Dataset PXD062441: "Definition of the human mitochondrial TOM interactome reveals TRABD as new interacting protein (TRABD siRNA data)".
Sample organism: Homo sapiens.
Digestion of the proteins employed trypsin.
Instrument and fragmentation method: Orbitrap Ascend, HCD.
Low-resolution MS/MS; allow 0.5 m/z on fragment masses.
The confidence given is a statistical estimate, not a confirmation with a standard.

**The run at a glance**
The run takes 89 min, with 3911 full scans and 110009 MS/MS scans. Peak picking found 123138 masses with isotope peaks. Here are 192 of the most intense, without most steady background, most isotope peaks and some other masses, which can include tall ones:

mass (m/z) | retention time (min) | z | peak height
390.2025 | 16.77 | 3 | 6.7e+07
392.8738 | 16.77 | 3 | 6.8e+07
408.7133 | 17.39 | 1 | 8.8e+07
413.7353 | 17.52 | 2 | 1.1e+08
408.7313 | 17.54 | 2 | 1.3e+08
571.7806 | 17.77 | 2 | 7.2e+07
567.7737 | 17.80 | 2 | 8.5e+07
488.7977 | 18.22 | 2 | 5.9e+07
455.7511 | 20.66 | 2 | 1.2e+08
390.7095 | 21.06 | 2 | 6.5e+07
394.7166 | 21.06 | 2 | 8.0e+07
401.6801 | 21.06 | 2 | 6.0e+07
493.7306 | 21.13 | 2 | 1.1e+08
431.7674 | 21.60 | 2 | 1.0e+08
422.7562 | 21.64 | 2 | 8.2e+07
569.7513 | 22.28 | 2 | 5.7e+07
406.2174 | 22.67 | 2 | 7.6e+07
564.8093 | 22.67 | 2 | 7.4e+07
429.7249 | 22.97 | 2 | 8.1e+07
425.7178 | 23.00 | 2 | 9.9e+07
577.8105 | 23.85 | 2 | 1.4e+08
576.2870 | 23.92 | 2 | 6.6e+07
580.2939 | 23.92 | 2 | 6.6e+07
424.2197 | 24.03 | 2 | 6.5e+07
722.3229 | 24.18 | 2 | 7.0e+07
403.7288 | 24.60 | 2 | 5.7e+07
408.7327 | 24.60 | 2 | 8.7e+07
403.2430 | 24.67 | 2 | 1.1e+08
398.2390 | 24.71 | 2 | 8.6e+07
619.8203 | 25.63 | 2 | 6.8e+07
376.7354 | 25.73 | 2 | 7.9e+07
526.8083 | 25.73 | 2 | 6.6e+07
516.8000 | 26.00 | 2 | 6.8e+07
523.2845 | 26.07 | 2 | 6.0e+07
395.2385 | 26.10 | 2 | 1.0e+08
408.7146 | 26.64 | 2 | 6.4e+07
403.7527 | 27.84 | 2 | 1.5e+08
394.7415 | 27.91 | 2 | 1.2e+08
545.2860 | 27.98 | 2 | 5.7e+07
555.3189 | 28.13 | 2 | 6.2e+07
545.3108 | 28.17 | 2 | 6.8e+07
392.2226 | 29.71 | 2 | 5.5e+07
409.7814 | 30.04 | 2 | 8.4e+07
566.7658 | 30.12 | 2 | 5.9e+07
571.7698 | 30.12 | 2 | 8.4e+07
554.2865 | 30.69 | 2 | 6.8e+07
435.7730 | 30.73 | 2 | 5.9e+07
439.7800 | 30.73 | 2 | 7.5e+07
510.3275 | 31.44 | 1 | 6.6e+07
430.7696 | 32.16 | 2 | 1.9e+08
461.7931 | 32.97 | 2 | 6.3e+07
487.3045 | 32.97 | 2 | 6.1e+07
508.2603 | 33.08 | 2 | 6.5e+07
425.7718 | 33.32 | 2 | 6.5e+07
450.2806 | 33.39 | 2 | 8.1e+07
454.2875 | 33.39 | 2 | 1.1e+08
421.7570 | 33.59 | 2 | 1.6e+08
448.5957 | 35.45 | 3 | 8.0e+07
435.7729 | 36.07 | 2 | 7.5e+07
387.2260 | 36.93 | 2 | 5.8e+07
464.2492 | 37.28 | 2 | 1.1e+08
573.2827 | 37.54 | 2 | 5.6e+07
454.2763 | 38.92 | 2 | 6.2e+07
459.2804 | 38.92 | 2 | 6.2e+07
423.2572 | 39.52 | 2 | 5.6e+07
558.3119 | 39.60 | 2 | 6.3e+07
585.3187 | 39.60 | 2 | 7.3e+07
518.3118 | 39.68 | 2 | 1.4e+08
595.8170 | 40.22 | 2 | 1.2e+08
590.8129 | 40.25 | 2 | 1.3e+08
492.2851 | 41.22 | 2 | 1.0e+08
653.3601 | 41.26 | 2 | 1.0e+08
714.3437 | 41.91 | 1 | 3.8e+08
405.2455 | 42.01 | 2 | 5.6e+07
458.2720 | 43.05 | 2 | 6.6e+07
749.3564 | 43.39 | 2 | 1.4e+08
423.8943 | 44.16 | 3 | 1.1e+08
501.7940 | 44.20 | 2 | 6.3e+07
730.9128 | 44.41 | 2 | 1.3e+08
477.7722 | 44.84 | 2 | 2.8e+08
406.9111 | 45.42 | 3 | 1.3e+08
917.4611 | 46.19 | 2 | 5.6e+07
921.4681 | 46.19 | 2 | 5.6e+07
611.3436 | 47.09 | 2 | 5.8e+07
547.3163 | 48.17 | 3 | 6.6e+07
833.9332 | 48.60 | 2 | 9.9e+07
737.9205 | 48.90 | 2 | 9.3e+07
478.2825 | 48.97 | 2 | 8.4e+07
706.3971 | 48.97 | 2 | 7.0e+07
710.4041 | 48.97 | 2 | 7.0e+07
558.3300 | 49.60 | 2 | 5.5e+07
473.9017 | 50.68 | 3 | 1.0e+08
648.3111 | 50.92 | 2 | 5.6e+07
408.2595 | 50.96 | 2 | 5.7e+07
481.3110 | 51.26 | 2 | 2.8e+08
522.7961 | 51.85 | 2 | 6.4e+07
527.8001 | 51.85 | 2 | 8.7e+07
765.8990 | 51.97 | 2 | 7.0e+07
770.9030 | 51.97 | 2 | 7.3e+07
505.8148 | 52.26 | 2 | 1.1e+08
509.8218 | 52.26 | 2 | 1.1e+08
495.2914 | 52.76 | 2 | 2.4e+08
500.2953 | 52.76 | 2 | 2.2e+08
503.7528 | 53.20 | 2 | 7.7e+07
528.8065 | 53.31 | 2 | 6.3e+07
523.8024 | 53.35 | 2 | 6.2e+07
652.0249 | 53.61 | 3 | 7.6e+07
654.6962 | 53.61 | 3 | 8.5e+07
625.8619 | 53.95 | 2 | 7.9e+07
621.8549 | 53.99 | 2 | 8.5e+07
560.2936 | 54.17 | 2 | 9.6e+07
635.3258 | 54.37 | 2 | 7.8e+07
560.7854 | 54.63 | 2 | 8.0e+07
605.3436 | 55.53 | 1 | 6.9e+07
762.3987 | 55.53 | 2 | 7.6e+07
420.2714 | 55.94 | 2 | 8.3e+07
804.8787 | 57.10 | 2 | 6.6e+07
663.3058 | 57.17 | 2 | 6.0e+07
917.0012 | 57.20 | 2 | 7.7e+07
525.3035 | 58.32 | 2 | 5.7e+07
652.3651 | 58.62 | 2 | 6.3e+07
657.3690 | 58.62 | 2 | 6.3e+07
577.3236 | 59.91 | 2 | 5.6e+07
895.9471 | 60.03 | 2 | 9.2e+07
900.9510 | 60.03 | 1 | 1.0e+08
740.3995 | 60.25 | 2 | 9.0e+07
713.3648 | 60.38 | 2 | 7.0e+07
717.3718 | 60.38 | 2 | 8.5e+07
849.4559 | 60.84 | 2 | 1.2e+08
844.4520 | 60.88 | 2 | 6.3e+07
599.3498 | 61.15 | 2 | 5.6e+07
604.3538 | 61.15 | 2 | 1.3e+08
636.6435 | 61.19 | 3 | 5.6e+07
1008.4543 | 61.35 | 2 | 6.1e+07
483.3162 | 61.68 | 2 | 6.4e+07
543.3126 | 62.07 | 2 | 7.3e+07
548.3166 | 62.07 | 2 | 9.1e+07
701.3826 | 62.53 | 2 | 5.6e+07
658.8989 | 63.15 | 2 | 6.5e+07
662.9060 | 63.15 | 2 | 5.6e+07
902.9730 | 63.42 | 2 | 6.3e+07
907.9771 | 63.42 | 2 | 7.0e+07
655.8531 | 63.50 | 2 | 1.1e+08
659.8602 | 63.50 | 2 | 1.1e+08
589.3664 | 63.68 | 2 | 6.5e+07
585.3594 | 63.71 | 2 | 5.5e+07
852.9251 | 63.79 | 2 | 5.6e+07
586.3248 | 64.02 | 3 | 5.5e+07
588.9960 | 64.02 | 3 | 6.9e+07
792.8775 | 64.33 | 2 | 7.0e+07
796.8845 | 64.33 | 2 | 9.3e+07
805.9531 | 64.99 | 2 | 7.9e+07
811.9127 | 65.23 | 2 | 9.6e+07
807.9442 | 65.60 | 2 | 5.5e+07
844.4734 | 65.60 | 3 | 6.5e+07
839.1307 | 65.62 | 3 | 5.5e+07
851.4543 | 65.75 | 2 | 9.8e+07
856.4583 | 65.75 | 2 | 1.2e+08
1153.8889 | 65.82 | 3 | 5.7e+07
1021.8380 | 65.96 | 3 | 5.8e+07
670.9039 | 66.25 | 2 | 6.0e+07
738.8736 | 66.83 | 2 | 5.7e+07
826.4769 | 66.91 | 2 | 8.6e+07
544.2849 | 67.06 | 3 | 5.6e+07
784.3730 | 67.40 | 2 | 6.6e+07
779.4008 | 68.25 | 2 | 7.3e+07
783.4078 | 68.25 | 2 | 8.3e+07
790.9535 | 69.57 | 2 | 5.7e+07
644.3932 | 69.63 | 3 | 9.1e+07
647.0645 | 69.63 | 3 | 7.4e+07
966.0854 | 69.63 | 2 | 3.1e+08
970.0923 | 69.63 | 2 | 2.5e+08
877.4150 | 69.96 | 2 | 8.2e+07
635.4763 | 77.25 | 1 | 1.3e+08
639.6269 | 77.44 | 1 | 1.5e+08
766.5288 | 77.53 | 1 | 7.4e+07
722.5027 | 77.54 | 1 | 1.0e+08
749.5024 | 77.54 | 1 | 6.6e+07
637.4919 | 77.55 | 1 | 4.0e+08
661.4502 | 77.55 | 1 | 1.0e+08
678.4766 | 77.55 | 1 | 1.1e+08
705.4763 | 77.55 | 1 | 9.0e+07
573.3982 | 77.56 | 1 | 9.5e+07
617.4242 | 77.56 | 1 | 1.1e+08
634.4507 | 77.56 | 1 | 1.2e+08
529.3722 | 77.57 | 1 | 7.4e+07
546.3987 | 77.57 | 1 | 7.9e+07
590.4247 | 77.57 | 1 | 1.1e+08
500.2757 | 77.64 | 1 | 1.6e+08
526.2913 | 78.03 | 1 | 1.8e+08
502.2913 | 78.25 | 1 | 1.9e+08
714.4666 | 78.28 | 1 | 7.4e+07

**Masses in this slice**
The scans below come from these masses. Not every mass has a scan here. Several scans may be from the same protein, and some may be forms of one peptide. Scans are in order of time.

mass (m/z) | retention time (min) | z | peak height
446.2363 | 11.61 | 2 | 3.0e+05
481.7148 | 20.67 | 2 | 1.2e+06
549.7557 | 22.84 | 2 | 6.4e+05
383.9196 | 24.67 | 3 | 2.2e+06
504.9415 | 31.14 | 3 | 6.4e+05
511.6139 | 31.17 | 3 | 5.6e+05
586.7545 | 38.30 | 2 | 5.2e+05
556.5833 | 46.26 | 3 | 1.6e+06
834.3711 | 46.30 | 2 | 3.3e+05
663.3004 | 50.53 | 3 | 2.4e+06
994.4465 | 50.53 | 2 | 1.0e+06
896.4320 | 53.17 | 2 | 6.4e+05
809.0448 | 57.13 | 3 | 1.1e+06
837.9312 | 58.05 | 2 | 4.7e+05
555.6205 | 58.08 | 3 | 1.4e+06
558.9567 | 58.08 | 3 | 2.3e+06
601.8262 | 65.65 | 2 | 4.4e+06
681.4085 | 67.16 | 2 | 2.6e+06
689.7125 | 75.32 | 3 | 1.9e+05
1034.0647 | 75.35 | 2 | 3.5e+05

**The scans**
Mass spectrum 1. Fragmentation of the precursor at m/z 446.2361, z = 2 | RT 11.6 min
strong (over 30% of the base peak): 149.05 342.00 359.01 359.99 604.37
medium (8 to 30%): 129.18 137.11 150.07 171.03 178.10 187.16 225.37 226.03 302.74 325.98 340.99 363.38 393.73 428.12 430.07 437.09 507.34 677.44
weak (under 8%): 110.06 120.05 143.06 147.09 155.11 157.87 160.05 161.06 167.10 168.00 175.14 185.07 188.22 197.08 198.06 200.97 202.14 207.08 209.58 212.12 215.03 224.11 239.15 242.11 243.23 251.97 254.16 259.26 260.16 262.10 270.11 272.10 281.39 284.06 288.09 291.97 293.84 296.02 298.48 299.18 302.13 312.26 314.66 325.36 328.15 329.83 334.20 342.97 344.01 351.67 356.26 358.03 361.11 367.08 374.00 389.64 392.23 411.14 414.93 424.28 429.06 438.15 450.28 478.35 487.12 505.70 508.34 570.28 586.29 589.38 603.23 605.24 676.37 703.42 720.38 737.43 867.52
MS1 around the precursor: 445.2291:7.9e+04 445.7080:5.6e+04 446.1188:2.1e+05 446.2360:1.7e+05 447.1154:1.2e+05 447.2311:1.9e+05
Ranked matches:
* STVPGHAGR[Label:13C(6)15N(4)] (very high)
Peaks accounted for:
y1: 185.07
y2: 242.11
y4: 450.28
y4++: 226.03
y5: 507.34
y6: 604.37
y6++: 302.74
y7: 703.42
b3: 288.09
b7++: 325.98
y8-H2O++: 393.73
b2-H2O: 171.03
b3-H2O: 270.11
b5-H2O: 424.28
a2: 161.06
a3: 260.16
precursor-H2O++: 437.09
H immonium: 110.06
y5 13C: 508.34
y6 13C: 605.24

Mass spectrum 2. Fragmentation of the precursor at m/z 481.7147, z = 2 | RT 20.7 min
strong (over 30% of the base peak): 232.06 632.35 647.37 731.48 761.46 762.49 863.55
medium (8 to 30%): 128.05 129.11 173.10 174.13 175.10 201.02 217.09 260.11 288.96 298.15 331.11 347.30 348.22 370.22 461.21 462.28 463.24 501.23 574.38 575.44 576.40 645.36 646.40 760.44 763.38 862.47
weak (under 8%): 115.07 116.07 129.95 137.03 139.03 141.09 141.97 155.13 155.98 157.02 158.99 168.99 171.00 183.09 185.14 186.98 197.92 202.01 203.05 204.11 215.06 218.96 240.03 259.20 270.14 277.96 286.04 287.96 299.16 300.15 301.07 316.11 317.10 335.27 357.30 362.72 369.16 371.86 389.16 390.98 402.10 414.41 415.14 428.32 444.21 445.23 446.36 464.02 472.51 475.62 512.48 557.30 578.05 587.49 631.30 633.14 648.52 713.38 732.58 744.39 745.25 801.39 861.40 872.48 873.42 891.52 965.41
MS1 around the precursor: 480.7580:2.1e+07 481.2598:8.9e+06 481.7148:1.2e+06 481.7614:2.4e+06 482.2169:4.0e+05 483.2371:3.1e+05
Ranked matches:
* AC[Carbamidomethyl]VMMQGR[Label:13C(6)15N(4)] (very high)
Peaks accounted for:
y1: 185.14
y3: 370.22
y4: 501.23
y5: 632.35
y6: 731.48
y7: 891.52
b2: 232.06
b3: 331.11
b4: 462.28
b4-H2O: 444.21
b7-H2O: 760.44
a2: 204.11
y6 13C: 732.58

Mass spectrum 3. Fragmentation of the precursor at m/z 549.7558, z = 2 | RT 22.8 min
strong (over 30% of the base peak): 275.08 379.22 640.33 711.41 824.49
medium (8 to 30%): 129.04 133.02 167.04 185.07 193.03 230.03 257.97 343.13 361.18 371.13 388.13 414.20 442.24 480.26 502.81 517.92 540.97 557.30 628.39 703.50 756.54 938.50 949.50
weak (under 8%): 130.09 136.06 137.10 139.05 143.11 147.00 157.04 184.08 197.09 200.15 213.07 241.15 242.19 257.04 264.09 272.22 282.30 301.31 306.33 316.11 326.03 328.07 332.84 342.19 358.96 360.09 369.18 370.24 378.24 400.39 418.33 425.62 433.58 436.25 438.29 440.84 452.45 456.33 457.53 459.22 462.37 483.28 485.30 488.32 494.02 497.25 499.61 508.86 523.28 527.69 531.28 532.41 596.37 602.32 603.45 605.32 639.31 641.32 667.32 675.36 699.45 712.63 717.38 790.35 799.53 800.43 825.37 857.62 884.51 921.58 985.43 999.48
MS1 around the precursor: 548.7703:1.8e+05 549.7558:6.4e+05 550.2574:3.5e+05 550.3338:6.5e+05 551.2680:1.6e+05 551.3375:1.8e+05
Ranked matches:
* C[Carbamidomethyl]NLAC[Carbamidomethyl]TPPR[Label:13C(6)15N(4)] (very high)
Peaks accounted for:
y1: 185.07
y2: 282.30
y3: 379.22
y4: 480.26
y5: 640.33
y6: 711.41
y7: 824.49
y8: 938.50
b2: 275.08
b3: 388.13
b4: 459.22
y1-H2O: 167.04
y3-H2O: 361.18
y4-H2O: 462.37
b2-H2O: 257.04
b2-NH3: 257.97
b3-H2O: 370.24
b3-NH3: 371.13
b4-NH3: 442.24
a1: 133.02
a3: 360.09
precursor-H2O++: 540.97
y5 13C: 641.32
y7 13C: 825.37

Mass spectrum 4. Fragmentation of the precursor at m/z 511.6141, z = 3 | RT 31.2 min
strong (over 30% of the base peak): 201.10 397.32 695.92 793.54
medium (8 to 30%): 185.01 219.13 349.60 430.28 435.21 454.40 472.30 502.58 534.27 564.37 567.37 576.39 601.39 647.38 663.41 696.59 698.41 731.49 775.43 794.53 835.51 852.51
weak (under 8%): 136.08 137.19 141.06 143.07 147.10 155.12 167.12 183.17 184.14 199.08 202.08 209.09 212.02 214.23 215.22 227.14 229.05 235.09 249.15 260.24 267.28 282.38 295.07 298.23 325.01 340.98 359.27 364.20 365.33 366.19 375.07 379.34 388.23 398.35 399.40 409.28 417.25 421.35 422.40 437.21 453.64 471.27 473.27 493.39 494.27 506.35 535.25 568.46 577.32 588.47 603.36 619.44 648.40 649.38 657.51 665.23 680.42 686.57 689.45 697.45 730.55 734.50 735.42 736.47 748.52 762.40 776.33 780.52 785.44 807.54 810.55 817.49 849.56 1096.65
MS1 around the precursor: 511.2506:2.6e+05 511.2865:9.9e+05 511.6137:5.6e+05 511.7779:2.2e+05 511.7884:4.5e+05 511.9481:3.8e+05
Ranked matches:
* AAGAR[Label:13C(6)15N(4)]PLTSPESLSR[Label:13C(6)15N(4)] (very high)
Peaks accounted for:
y1: 185.01
y4: 472.30
y5: 601.39
y6: 698.41
y7: 785.44
y10: 1096.65
y13++: 695.92
y14++: 731.49
b2: 143.07
b5: 437.21
b5++: 219.13
b6: 534.27
b7: 647.38
b8: 748.52
b9: 835.51
y1-H2O: 167.12
y6-H2O: 680.42
b9-H2O: 817.49
y8-NH3++ or y8-H2O++: 435.21
y4 13C: 473.27
b6 13C: 535.25
b7 13C: 648.40

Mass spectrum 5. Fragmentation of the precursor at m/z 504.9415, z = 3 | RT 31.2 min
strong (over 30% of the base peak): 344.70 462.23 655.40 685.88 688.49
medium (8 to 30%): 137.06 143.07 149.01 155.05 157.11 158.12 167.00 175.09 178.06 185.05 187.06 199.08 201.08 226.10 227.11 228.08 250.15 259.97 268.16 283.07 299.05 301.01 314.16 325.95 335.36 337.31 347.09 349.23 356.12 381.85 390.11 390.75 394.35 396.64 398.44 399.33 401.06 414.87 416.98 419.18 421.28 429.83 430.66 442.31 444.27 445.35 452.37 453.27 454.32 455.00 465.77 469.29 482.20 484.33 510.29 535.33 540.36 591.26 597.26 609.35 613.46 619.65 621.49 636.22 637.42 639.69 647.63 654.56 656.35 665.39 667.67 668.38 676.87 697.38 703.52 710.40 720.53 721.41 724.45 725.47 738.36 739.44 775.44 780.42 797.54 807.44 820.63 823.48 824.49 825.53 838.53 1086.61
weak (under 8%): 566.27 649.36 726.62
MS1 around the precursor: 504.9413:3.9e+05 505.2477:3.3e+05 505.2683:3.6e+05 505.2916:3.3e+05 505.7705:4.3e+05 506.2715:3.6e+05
Ranked matches:
* AAGARPLTSPESLSR (very high)
Peaks accounted for:
y1: 175.09
y4: 462.23
y5: 591.26
y6: 688.49
y6++: 344.70
y7: 775.44
y10: 1086.61
y13++: 685.88
b2: 143.07
b7: 637.42
b8: 738.36

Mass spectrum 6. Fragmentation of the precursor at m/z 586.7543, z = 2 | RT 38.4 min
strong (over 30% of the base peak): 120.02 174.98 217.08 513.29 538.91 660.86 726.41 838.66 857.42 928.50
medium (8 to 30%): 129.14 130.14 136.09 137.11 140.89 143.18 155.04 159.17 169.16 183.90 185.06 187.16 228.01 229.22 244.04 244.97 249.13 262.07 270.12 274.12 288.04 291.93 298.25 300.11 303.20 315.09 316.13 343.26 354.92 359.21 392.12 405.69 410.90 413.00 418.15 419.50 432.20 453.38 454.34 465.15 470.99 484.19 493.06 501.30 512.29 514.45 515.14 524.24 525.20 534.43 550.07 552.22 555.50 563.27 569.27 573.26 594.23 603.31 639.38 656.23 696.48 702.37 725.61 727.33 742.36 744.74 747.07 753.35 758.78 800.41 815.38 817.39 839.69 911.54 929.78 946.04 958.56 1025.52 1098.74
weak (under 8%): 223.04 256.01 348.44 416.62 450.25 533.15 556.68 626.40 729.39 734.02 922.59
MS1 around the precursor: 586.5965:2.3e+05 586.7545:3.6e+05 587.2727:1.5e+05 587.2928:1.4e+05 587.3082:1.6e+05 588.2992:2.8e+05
Ranked matches:
* FPAMSDAYDR (very high)
Peaks accounted for:
y1: 174.98
y3: 453.38
y4: 524.24
y5: 639.38
y6: 726.41
y7: 857.42
y8: 928.50
y9: 1025.52
y9++: 513.29
b2: 244.97
b5: 534.43
b3-H2O: 298.25
b7-H2O: 702.37
a2: 217.08
Y immonium: 136.09
y4 13C: 525.20
y6 13C: 727.33

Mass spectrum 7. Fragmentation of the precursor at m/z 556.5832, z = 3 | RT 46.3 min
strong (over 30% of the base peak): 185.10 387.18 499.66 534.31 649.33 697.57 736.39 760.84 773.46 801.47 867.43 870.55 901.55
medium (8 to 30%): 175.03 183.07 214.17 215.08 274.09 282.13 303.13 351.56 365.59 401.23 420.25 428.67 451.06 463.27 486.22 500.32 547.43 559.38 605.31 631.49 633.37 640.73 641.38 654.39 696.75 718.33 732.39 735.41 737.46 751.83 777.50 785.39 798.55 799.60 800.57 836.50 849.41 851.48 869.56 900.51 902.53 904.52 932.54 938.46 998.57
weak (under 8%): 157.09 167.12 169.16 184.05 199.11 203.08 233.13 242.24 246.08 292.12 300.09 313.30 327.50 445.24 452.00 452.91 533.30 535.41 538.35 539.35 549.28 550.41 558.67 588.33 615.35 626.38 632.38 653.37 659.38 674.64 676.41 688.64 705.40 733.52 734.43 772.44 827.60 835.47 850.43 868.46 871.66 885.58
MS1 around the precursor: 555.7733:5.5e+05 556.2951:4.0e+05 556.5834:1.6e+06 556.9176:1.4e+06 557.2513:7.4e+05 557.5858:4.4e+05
Ranked matches:
* FGDR[Label:13C(6)15N(4)]FPAMSDAYDR[Label:13C(6)15N(4)] (very high)
Peaks accounted for:
y1: 185.10
y3: 463.27
y4: 534.31
y5: 649.33
y6: 736.39
y7: 867.43
y8: 938.46
y12++: 732.39
y13++: 760.84
b4: 486.22
b5: 633.37
b7: 801.47
b7++: 401.23
b8: 932.54
y3-H2O: 445.24
y6-H2O: 718.33
y7-H2O: 849.41
b5-H2O: 615.35
a3: 292.12
y4 13C: 535.41
y6 13C: 737.46
y7 13C: 868.46

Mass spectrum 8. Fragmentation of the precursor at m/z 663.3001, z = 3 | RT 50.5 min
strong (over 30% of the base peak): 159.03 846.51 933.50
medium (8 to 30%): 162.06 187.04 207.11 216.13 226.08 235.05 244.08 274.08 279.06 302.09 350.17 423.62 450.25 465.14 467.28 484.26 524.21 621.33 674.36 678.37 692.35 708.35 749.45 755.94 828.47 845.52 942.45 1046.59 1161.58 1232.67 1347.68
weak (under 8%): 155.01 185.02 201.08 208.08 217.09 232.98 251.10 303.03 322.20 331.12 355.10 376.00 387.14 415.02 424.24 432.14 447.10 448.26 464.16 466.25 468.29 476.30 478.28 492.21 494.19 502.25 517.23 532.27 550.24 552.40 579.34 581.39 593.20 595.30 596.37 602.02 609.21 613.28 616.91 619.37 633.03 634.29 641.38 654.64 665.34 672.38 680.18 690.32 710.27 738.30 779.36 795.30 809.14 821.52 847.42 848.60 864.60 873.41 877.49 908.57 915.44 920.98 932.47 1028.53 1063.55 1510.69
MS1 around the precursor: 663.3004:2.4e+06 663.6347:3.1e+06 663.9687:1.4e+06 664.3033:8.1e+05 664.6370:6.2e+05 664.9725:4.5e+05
Ranked matches:
* FSGWYDADLSPAGHEEAK[Label:13C(6)15N(2)] (very high)
Peaks accounted for:
y2: 226.08
y4: 484.26
y5: 621.33
y6: 678.37
y7: 749.45
y8: 846.51
y9: 933.50
y10: 1046.59
y10++: 524.21
y11: 1161.58
y11++: 581.39
y12: 1232.67
y12++: 616.91
y13: 1347.68
y13++: 674.36
y14: 1510.69
y14++: 755.94
y16++: 877.49
y17++: 920.98
b2: 235.05
b4: 478.28
b5: 641.38
b8: 942.45
y8-H2O: 828.47
y9-H2O: 915.44
y10-H2O: 1028.53
b3-H2O: 274.08
b6-H2O: 738.30
a2: 207.11
a5: 613.28
a4 or y13+++: 450.25
y9++ or y4-NH3: 467.28
W immonium: 159.03
y8 13C: 847.42

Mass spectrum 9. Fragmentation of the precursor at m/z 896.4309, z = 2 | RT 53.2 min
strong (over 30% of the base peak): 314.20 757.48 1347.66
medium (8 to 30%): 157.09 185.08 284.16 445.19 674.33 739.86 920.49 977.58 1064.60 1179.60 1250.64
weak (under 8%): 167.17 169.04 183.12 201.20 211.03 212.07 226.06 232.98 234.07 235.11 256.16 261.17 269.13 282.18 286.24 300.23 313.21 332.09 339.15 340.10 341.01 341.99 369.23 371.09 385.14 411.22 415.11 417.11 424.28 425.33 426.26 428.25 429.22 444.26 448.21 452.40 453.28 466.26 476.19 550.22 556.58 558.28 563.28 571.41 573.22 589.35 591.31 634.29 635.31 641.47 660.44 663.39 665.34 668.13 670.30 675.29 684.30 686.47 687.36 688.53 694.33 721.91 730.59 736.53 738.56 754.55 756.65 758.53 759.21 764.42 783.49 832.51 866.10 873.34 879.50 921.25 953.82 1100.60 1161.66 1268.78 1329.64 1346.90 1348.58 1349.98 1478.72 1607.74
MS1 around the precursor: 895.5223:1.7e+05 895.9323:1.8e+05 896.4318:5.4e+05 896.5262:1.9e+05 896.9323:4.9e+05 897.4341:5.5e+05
Ranked matches:
* LAEMPADSGYPAYLGAR[Label:13C(6)15N(4)] (very high)
Peaks accounted for:
y2: 256.16
y3: 313.21
y4: 426.26
y5: 589.35
y6: 660.44
y7: 757.48
y8: 920.49
y9: 977.58
y10: 1064.60
y11: 1179.60
y12: 1250.64
y13: 1347.66
y13++: 674.33
y14: 1478.72
y14++: 739.86
b3: 314.20
b4: 445.19
y5-H2O: 571.41
y13-H2O: 1329.64
y13-H2O++: 665.34
b4-NH3: 428.25
a2: 157.09
a3: 286.24
y1 or b2: 185.08
y7 13C: 758.53

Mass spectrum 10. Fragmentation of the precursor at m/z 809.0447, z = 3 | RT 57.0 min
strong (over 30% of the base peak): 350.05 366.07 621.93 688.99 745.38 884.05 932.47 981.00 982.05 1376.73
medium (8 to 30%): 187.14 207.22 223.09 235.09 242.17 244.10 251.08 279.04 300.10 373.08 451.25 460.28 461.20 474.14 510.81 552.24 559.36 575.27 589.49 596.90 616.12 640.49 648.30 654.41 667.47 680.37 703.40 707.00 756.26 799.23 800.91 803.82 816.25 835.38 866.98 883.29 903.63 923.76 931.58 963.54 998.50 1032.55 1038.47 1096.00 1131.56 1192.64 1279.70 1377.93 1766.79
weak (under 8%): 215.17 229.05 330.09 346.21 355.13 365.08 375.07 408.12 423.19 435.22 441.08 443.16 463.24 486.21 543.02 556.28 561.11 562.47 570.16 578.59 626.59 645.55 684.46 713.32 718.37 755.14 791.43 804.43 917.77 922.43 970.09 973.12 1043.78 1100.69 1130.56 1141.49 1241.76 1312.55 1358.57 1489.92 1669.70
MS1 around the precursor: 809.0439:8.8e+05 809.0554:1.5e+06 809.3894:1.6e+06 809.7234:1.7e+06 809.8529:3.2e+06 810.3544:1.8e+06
Ranked matches:
* SYDVPPPPMEPDHPFYSNISK[Label:13C(6)15N(2)] (very high)
Peaks accounted for:
y2: 242.17
y3: 355.13
y5: 556.28
y8: 963.54
y9: 1100.69
y11: 1312.55
y14: 1669.70
y15: 1766.79
y15++: 884.05
y16++: 932.47
y16+++: 621.93
y17++: 981.00
b2: 251.08
b3: 366.07
b7: 756.26
y4-H2O: 451.25
b11-H2O++: 596.90
b17-H2O++: 970.09
a2: 223.09
b12-H2O++ or y17+++: 654.41
y14++ or b8-H2O: 835.38

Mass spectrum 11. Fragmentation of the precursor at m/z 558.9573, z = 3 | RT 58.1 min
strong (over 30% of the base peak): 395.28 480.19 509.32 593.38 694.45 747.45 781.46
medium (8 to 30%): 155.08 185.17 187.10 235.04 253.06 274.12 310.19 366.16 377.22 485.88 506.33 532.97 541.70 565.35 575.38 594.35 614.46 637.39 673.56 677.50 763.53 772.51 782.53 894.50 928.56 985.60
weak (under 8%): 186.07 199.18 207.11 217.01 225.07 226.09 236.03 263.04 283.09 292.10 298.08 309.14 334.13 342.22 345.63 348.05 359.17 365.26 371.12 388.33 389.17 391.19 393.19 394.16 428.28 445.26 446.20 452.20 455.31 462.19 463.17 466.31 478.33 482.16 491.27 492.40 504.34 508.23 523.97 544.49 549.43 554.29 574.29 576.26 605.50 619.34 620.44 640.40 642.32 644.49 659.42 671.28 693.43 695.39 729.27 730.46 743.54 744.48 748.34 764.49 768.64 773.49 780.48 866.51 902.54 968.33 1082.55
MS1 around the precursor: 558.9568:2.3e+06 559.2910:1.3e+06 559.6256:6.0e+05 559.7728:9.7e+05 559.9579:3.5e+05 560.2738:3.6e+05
Ranked matches:
* DHINLPGFSGQNPLR[Label:13C(6)15N(4)] (very high)
Peaks accounted for:
y1: 185.17
y3: 395.28
y4: 509.32
y5: 637.39
y6: 694.45
y7: 781.46
y8: 928.56
y9: 985.60
y10: 1082.55
y10++: 541.70
y14++: 780.48
b2: 253.06
b3: 366.16
b4: 480.19
b5: 593.38
b7: 747.45
b8: 894.50
y3-H2O: 377.22
y6-NH3: 677.50
y10-H2O++: 532.97
b2-H2O: 235.04
a5: 565.35
b5 13C: 594.35
y6 13C: 695.39
b7 13C: 748.34
y7 13C: 782.53

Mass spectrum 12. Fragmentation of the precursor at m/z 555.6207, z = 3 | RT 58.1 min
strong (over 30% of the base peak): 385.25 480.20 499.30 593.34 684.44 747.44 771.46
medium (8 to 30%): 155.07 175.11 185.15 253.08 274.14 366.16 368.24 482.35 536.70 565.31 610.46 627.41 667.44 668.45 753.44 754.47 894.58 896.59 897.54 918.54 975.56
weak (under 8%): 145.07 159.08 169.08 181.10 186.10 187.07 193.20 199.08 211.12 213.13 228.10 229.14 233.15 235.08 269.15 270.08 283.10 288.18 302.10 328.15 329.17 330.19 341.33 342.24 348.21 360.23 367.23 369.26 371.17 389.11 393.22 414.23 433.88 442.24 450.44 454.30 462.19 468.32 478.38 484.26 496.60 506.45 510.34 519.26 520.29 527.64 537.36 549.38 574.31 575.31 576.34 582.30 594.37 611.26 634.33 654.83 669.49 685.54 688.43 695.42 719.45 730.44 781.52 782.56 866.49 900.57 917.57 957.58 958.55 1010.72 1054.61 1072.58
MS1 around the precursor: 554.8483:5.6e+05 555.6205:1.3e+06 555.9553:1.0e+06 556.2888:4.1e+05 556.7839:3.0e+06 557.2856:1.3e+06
Relative to scan 11, the neutral mass is about 10.01 Da lighter. Shared peaks include that scan's b2, b3, b4, b7 and b8. Shifted by that mass: that scan's y1 to 175.11, y3 to 385.25, y4 to 499.30, y5 to 627.41, y6 to 684.44.
Ranked matches:
* DHINLPGFSGQNPLR (very high)
Peaks accounted for:
y1: 175.11
y2: 288.18
y3: 385.25
y4: 499.30
y5: 627.41
y6: 684.44
y7: 771.46
y8: 918.54
y9: 975.56
y10: 1072.58
y10++: 536.70
b2: 253.08
b3: 366.16
b4: 480.20
b7: 747.44
b8: 894.58
y3-NH3: 368.24
y5-NH3: 610.46
y6-NH3: 667.44
y7-H2O: 753.44
y7-NH3: 754.47
b2-H2O: 235.08
b3-H2O: 348.21
b5-NH3: 576.34
a5: 565.31
y4-NH3 or b9-H2O++: 482.35
b5 or y11++: 593.34
b3 13C: 367.23
y6 13C: 685.54

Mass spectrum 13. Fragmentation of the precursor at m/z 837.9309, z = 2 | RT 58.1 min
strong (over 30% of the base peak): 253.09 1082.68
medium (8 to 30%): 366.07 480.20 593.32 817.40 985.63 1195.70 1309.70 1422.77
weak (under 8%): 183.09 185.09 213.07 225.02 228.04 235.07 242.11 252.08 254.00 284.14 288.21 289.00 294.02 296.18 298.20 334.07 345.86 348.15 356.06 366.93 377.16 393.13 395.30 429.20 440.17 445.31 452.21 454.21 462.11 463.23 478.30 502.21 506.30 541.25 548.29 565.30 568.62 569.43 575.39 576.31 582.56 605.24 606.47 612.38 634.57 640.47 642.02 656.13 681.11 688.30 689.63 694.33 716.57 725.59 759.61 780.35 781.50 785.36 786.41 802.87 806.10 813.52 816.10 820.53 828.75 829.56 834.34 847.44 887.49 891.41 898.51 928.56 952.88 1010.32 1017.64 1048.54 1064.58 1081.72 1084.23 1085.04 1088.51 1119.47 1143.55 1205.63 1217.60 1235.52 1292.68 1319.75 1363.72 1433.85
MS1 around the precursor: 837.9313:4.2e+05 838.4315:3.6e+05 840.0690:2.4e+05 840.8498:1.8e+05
The same neutral mass as scan 11, in a different charge state and at about the same time. The peaks in common include scan 11's b5, y1, y3, y6, y7, y8, y9 and y10.
Ranked matches:
* DHINLPGFSGQNPLR[Label:13C(6)15N(4)] (very high)
Peaks accounted for:
y1: 185.09
y2: 298.20
y3: 395.30
y6: 694.33
y7: 781.50
y8: 928.56
y9: 985.63
y10: 1082.68
y11: 1195.70
y12: 1309.70
y13: 1422.77
b2: 253.09
b3: 366.07
b4: 480.20
b5: 593.32
y10-H2O: 1064.58
y12-NH3: 1292.68
b2-H2O: 235.07
b3-H2O: 348.15
b5-H2O: 575.39
a2: 225.02
a4: 452.21
a5: 565.30
b3 13C: 366.93

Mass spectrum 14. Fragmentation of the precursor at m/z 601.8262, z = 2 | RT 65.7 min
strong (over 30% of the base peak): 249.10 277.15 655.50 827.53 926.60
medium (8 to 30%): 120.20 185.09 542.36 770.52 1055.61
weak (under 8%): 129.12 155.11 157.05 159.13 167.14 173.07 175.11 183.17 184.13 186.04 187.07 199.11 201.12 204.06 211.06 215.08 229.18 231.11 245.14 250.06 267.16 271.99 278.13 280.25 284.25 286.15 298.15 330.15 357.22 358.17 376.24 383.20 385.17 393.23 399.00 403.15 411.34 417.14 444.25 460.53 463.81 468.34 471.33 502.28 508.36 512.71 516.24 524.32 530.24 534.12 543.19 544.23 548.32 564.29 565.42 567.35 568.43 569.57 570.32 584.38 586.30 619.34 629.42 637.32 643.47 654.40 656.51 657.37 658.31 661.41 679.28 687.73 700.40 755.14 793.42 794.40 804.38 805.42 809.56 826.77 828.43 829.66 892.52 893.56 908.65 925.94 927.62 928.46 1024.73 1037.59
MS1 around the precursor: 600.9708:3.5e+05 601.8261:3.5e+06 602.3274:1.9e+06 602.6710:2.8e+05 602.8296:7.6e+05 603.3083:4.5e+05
Ranked matches:
* FEVGDIMLIR[Label:13C(6)15N(4)] (very high)
Peaks accounted for:
y1: 185.09
y2: 298.15
y3: 411.34
y4: 542.36
y5: 655.50
y6: 770.52
y7: 827.53
y8: 926.60
y9: 1055.61
b2: 277.15
y2-H2O: 280.25
y3-H2O: 393.23
y8-H2O: 908.65
y9-H2O: 1037.59
b3-H2O: 358.17
b5-H2O: 530.24
a2: 249.10
y4 13C: 543.19
y5 13C: 656.51
y7 13C: 828.43
y8 13C: 927.62

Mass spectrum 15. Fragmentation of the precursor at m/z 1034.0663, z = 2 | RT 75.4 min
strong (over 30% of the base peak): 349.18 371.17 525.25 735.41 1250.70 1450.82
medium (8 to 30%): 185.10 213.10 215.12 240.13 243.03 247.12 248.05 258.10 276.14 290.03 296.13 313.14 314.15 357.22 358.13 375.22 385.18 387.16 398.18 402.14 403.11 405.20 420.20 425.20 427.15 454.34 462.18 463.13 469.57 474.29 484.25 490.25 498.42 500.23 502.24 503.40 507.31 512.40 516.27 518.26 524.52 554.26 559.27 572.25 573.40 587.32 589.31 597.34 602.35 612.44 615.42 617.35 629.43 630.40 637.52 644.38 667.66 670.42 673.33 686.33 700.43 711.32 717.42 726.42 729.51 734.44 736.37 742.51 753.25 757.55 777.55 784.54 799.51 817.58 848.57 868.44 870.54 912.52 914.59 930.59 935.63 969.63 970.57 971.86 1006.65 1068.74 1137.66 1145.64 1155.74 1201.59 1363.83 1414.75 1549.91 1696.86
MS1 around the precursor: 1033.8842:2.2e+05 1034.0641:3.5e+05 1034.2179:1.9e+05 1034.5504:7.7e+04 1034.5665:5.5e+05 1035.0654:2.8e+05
Ranked matches:
* LEQFVSILMASIPLPDK[Label:13C(6)15N(2)]AS (very high)
Peaks accounted for:
y3: 313.14
y5: 525.25
y7: 735.41
y8: 848.57
y9: 935.63
y10: 1006.65
y11: 1137.66
y12: 1250.70
y13: 1363.83
y14: 1450.82
y15: 1549.91
y16: 1696.86
b2: 243.03
b3: 371.17
b4: 518.26
b5: 617.35
b7: 817.58
b8: 930.59
y5-H2O: 507.31
b4-H2O: 500.23
b6-H2O: 686.33
b7-H2O: 799.51
b8-H2O: 912.52
b11-H2O: 1201.59
a2: 215.12
a4: 490.25
a5: 589.31
y7 13C: 736.37

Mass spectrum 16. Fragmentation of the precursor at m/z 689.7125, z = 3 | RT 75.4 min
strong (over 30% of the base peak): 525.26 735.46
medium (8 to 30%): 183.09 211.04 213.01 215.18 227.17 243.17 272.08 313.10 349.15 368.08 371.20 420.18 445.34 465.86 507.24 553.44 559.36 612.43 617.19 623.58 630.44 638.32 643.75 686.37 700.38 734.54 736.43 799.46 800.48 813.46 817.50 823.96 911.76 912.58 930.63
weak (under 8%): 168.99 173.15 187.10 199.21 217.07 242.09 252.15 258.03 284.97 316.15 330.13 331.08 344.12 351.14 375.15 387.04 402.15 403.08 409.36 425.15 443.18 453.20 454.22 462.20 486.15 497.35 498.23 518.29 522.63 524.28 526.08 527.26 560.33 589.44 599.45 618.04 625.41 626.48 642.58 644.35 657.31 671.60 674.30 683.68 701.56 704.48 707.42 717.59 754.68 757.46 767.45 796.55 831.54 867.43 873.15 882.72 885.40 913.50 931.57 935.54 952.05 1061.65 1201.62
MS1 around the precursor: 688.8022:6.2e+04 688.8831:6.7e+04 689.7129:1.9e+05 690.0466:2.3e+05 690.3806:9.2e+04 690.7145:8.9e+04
Same neutral mass as scan 15, at another charge and at about the same time. Recurring here: that scan's b3, b4, b7, b8, y3, y5, y7 and y9.
Ranked matches:
* LEQFVSILMASIPLPDK[Label:13C(6)15N(2)]AS (very high)
Peaks accounted for:
y3: 313.10
y5: 525.26
y6: 638.32
y7: 735.46
y9: 935.54
b2: 243.17
b3: 371.20
b4: 518.29
b6: 704.48
b7: 817.50
b8: 930.63
b8++: 465.86
b9: 1061.65
y5-H2O: 507.24
b6-H2O: 686.37
b7-H2O: 799.46
b8-H2O: 912.58
b11-H2O: 1201.62
a2: 215.18
y5 13C: 526.08
y7 13C: 736.43
b7-H2O 13C: 800.48
b8 13C: 931.57

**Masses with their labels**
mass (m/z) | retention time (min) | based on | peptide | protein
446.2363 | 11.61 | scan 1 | STVPGHAGR[Label:13C(6)15N(4)] | PNP
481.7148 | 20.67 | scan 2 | AC[Carbamidomethyl]VMMQGR[Label:13C(6)15N(4)] | PNP
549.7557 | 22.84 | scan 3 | C[Carbamidomethyl]NLAC[Carbamidomethyl]TPPR[Label:13C(6)15N(4)] | BAG6
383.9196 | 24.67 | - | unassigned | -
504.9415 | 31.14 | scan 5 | AAGARPLTSPESLSR | BAG6
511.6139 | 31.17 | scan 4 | AAGAR[Label:13C(6)15N(4)]PLTSPESLSR[Label:13C(6)15N(4)] | BAG6
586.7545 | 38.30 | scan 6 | FPAMSDAYDR | PNP
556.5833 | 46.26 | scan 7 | FGDR[Label:13C(6)15N(4)]FPAMSDAYDR[Label:13C(6)15N(4)] | PNP
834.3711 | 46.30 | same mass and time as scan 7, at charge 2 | FGDR[Label:13C(6)15N(4)]FPAMSDAYDR[Label:13C(6)15N(4)] | PNP
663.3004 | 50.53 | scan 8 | FSGWYDADLSPAGHEEAK[Label:13C(6)15N(2)] | PGAM1
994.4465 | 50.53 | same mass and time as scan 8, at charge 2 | FSGWYDADLSPAGHEEAK[Label:13C(6)15N(2)] | PGAM1
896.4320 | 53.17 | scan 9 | LAEMPADSGYPAYLGAR[Label:13C(6)15N(4)] | ATP6V1A
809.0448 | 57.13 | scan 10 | SYDVPPPPMEPDHPFYSNISK[Label:13C(6)15N(2)] | PGAM1 (or a close relative)
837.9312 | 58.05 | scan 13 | DHINLPGFSGQNPLR[Label:13C(6)15N(4)] | PNP
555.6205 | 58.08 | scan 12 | DHINLPGFSGQNPLR | PNP
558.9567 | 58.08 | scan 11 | DHINLPGFSGQNPLR[Label:13C(6)15N(4)] | PNP
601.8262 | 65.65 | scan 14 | FEVGDIMLIR[Label:13C(6)15N(4)] | PNP
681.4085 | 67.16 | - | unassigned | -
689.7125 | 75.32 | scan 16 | LEQFVSILMASIPLPDK[Label:13C(6)15N(2)]AS | PNP
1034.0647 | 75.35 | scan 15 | LEQFVSILMASIPLPDK[Label:13C(6)15N(2)]AS | PNP

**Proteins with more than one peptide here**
- Scans 1, 2, 6, 7, 11, 12, 13, 14, 15 and 16: 7 peptides of Purine nucleoside phosphorylase (PNP, P00491). These scans cover residues 59-67, 77-84, 124-148, 155-168 and 271-289 of its 289 residues.
- Scans 3, 4 and 5: 2 peptides of Large proline-rich protein BAG6 (BAG6, P46379). These scans cover residues 345-353 and 1073-1087 of its 1132 residues.
- Scans 8 and 10: 2 peptides of Phosphoglycerate mutase 1 (PGAM1, P18669). These scans cover residues 22-39 and 118-138 of its 254 residues. 1 of the peptides could also come from a close relative.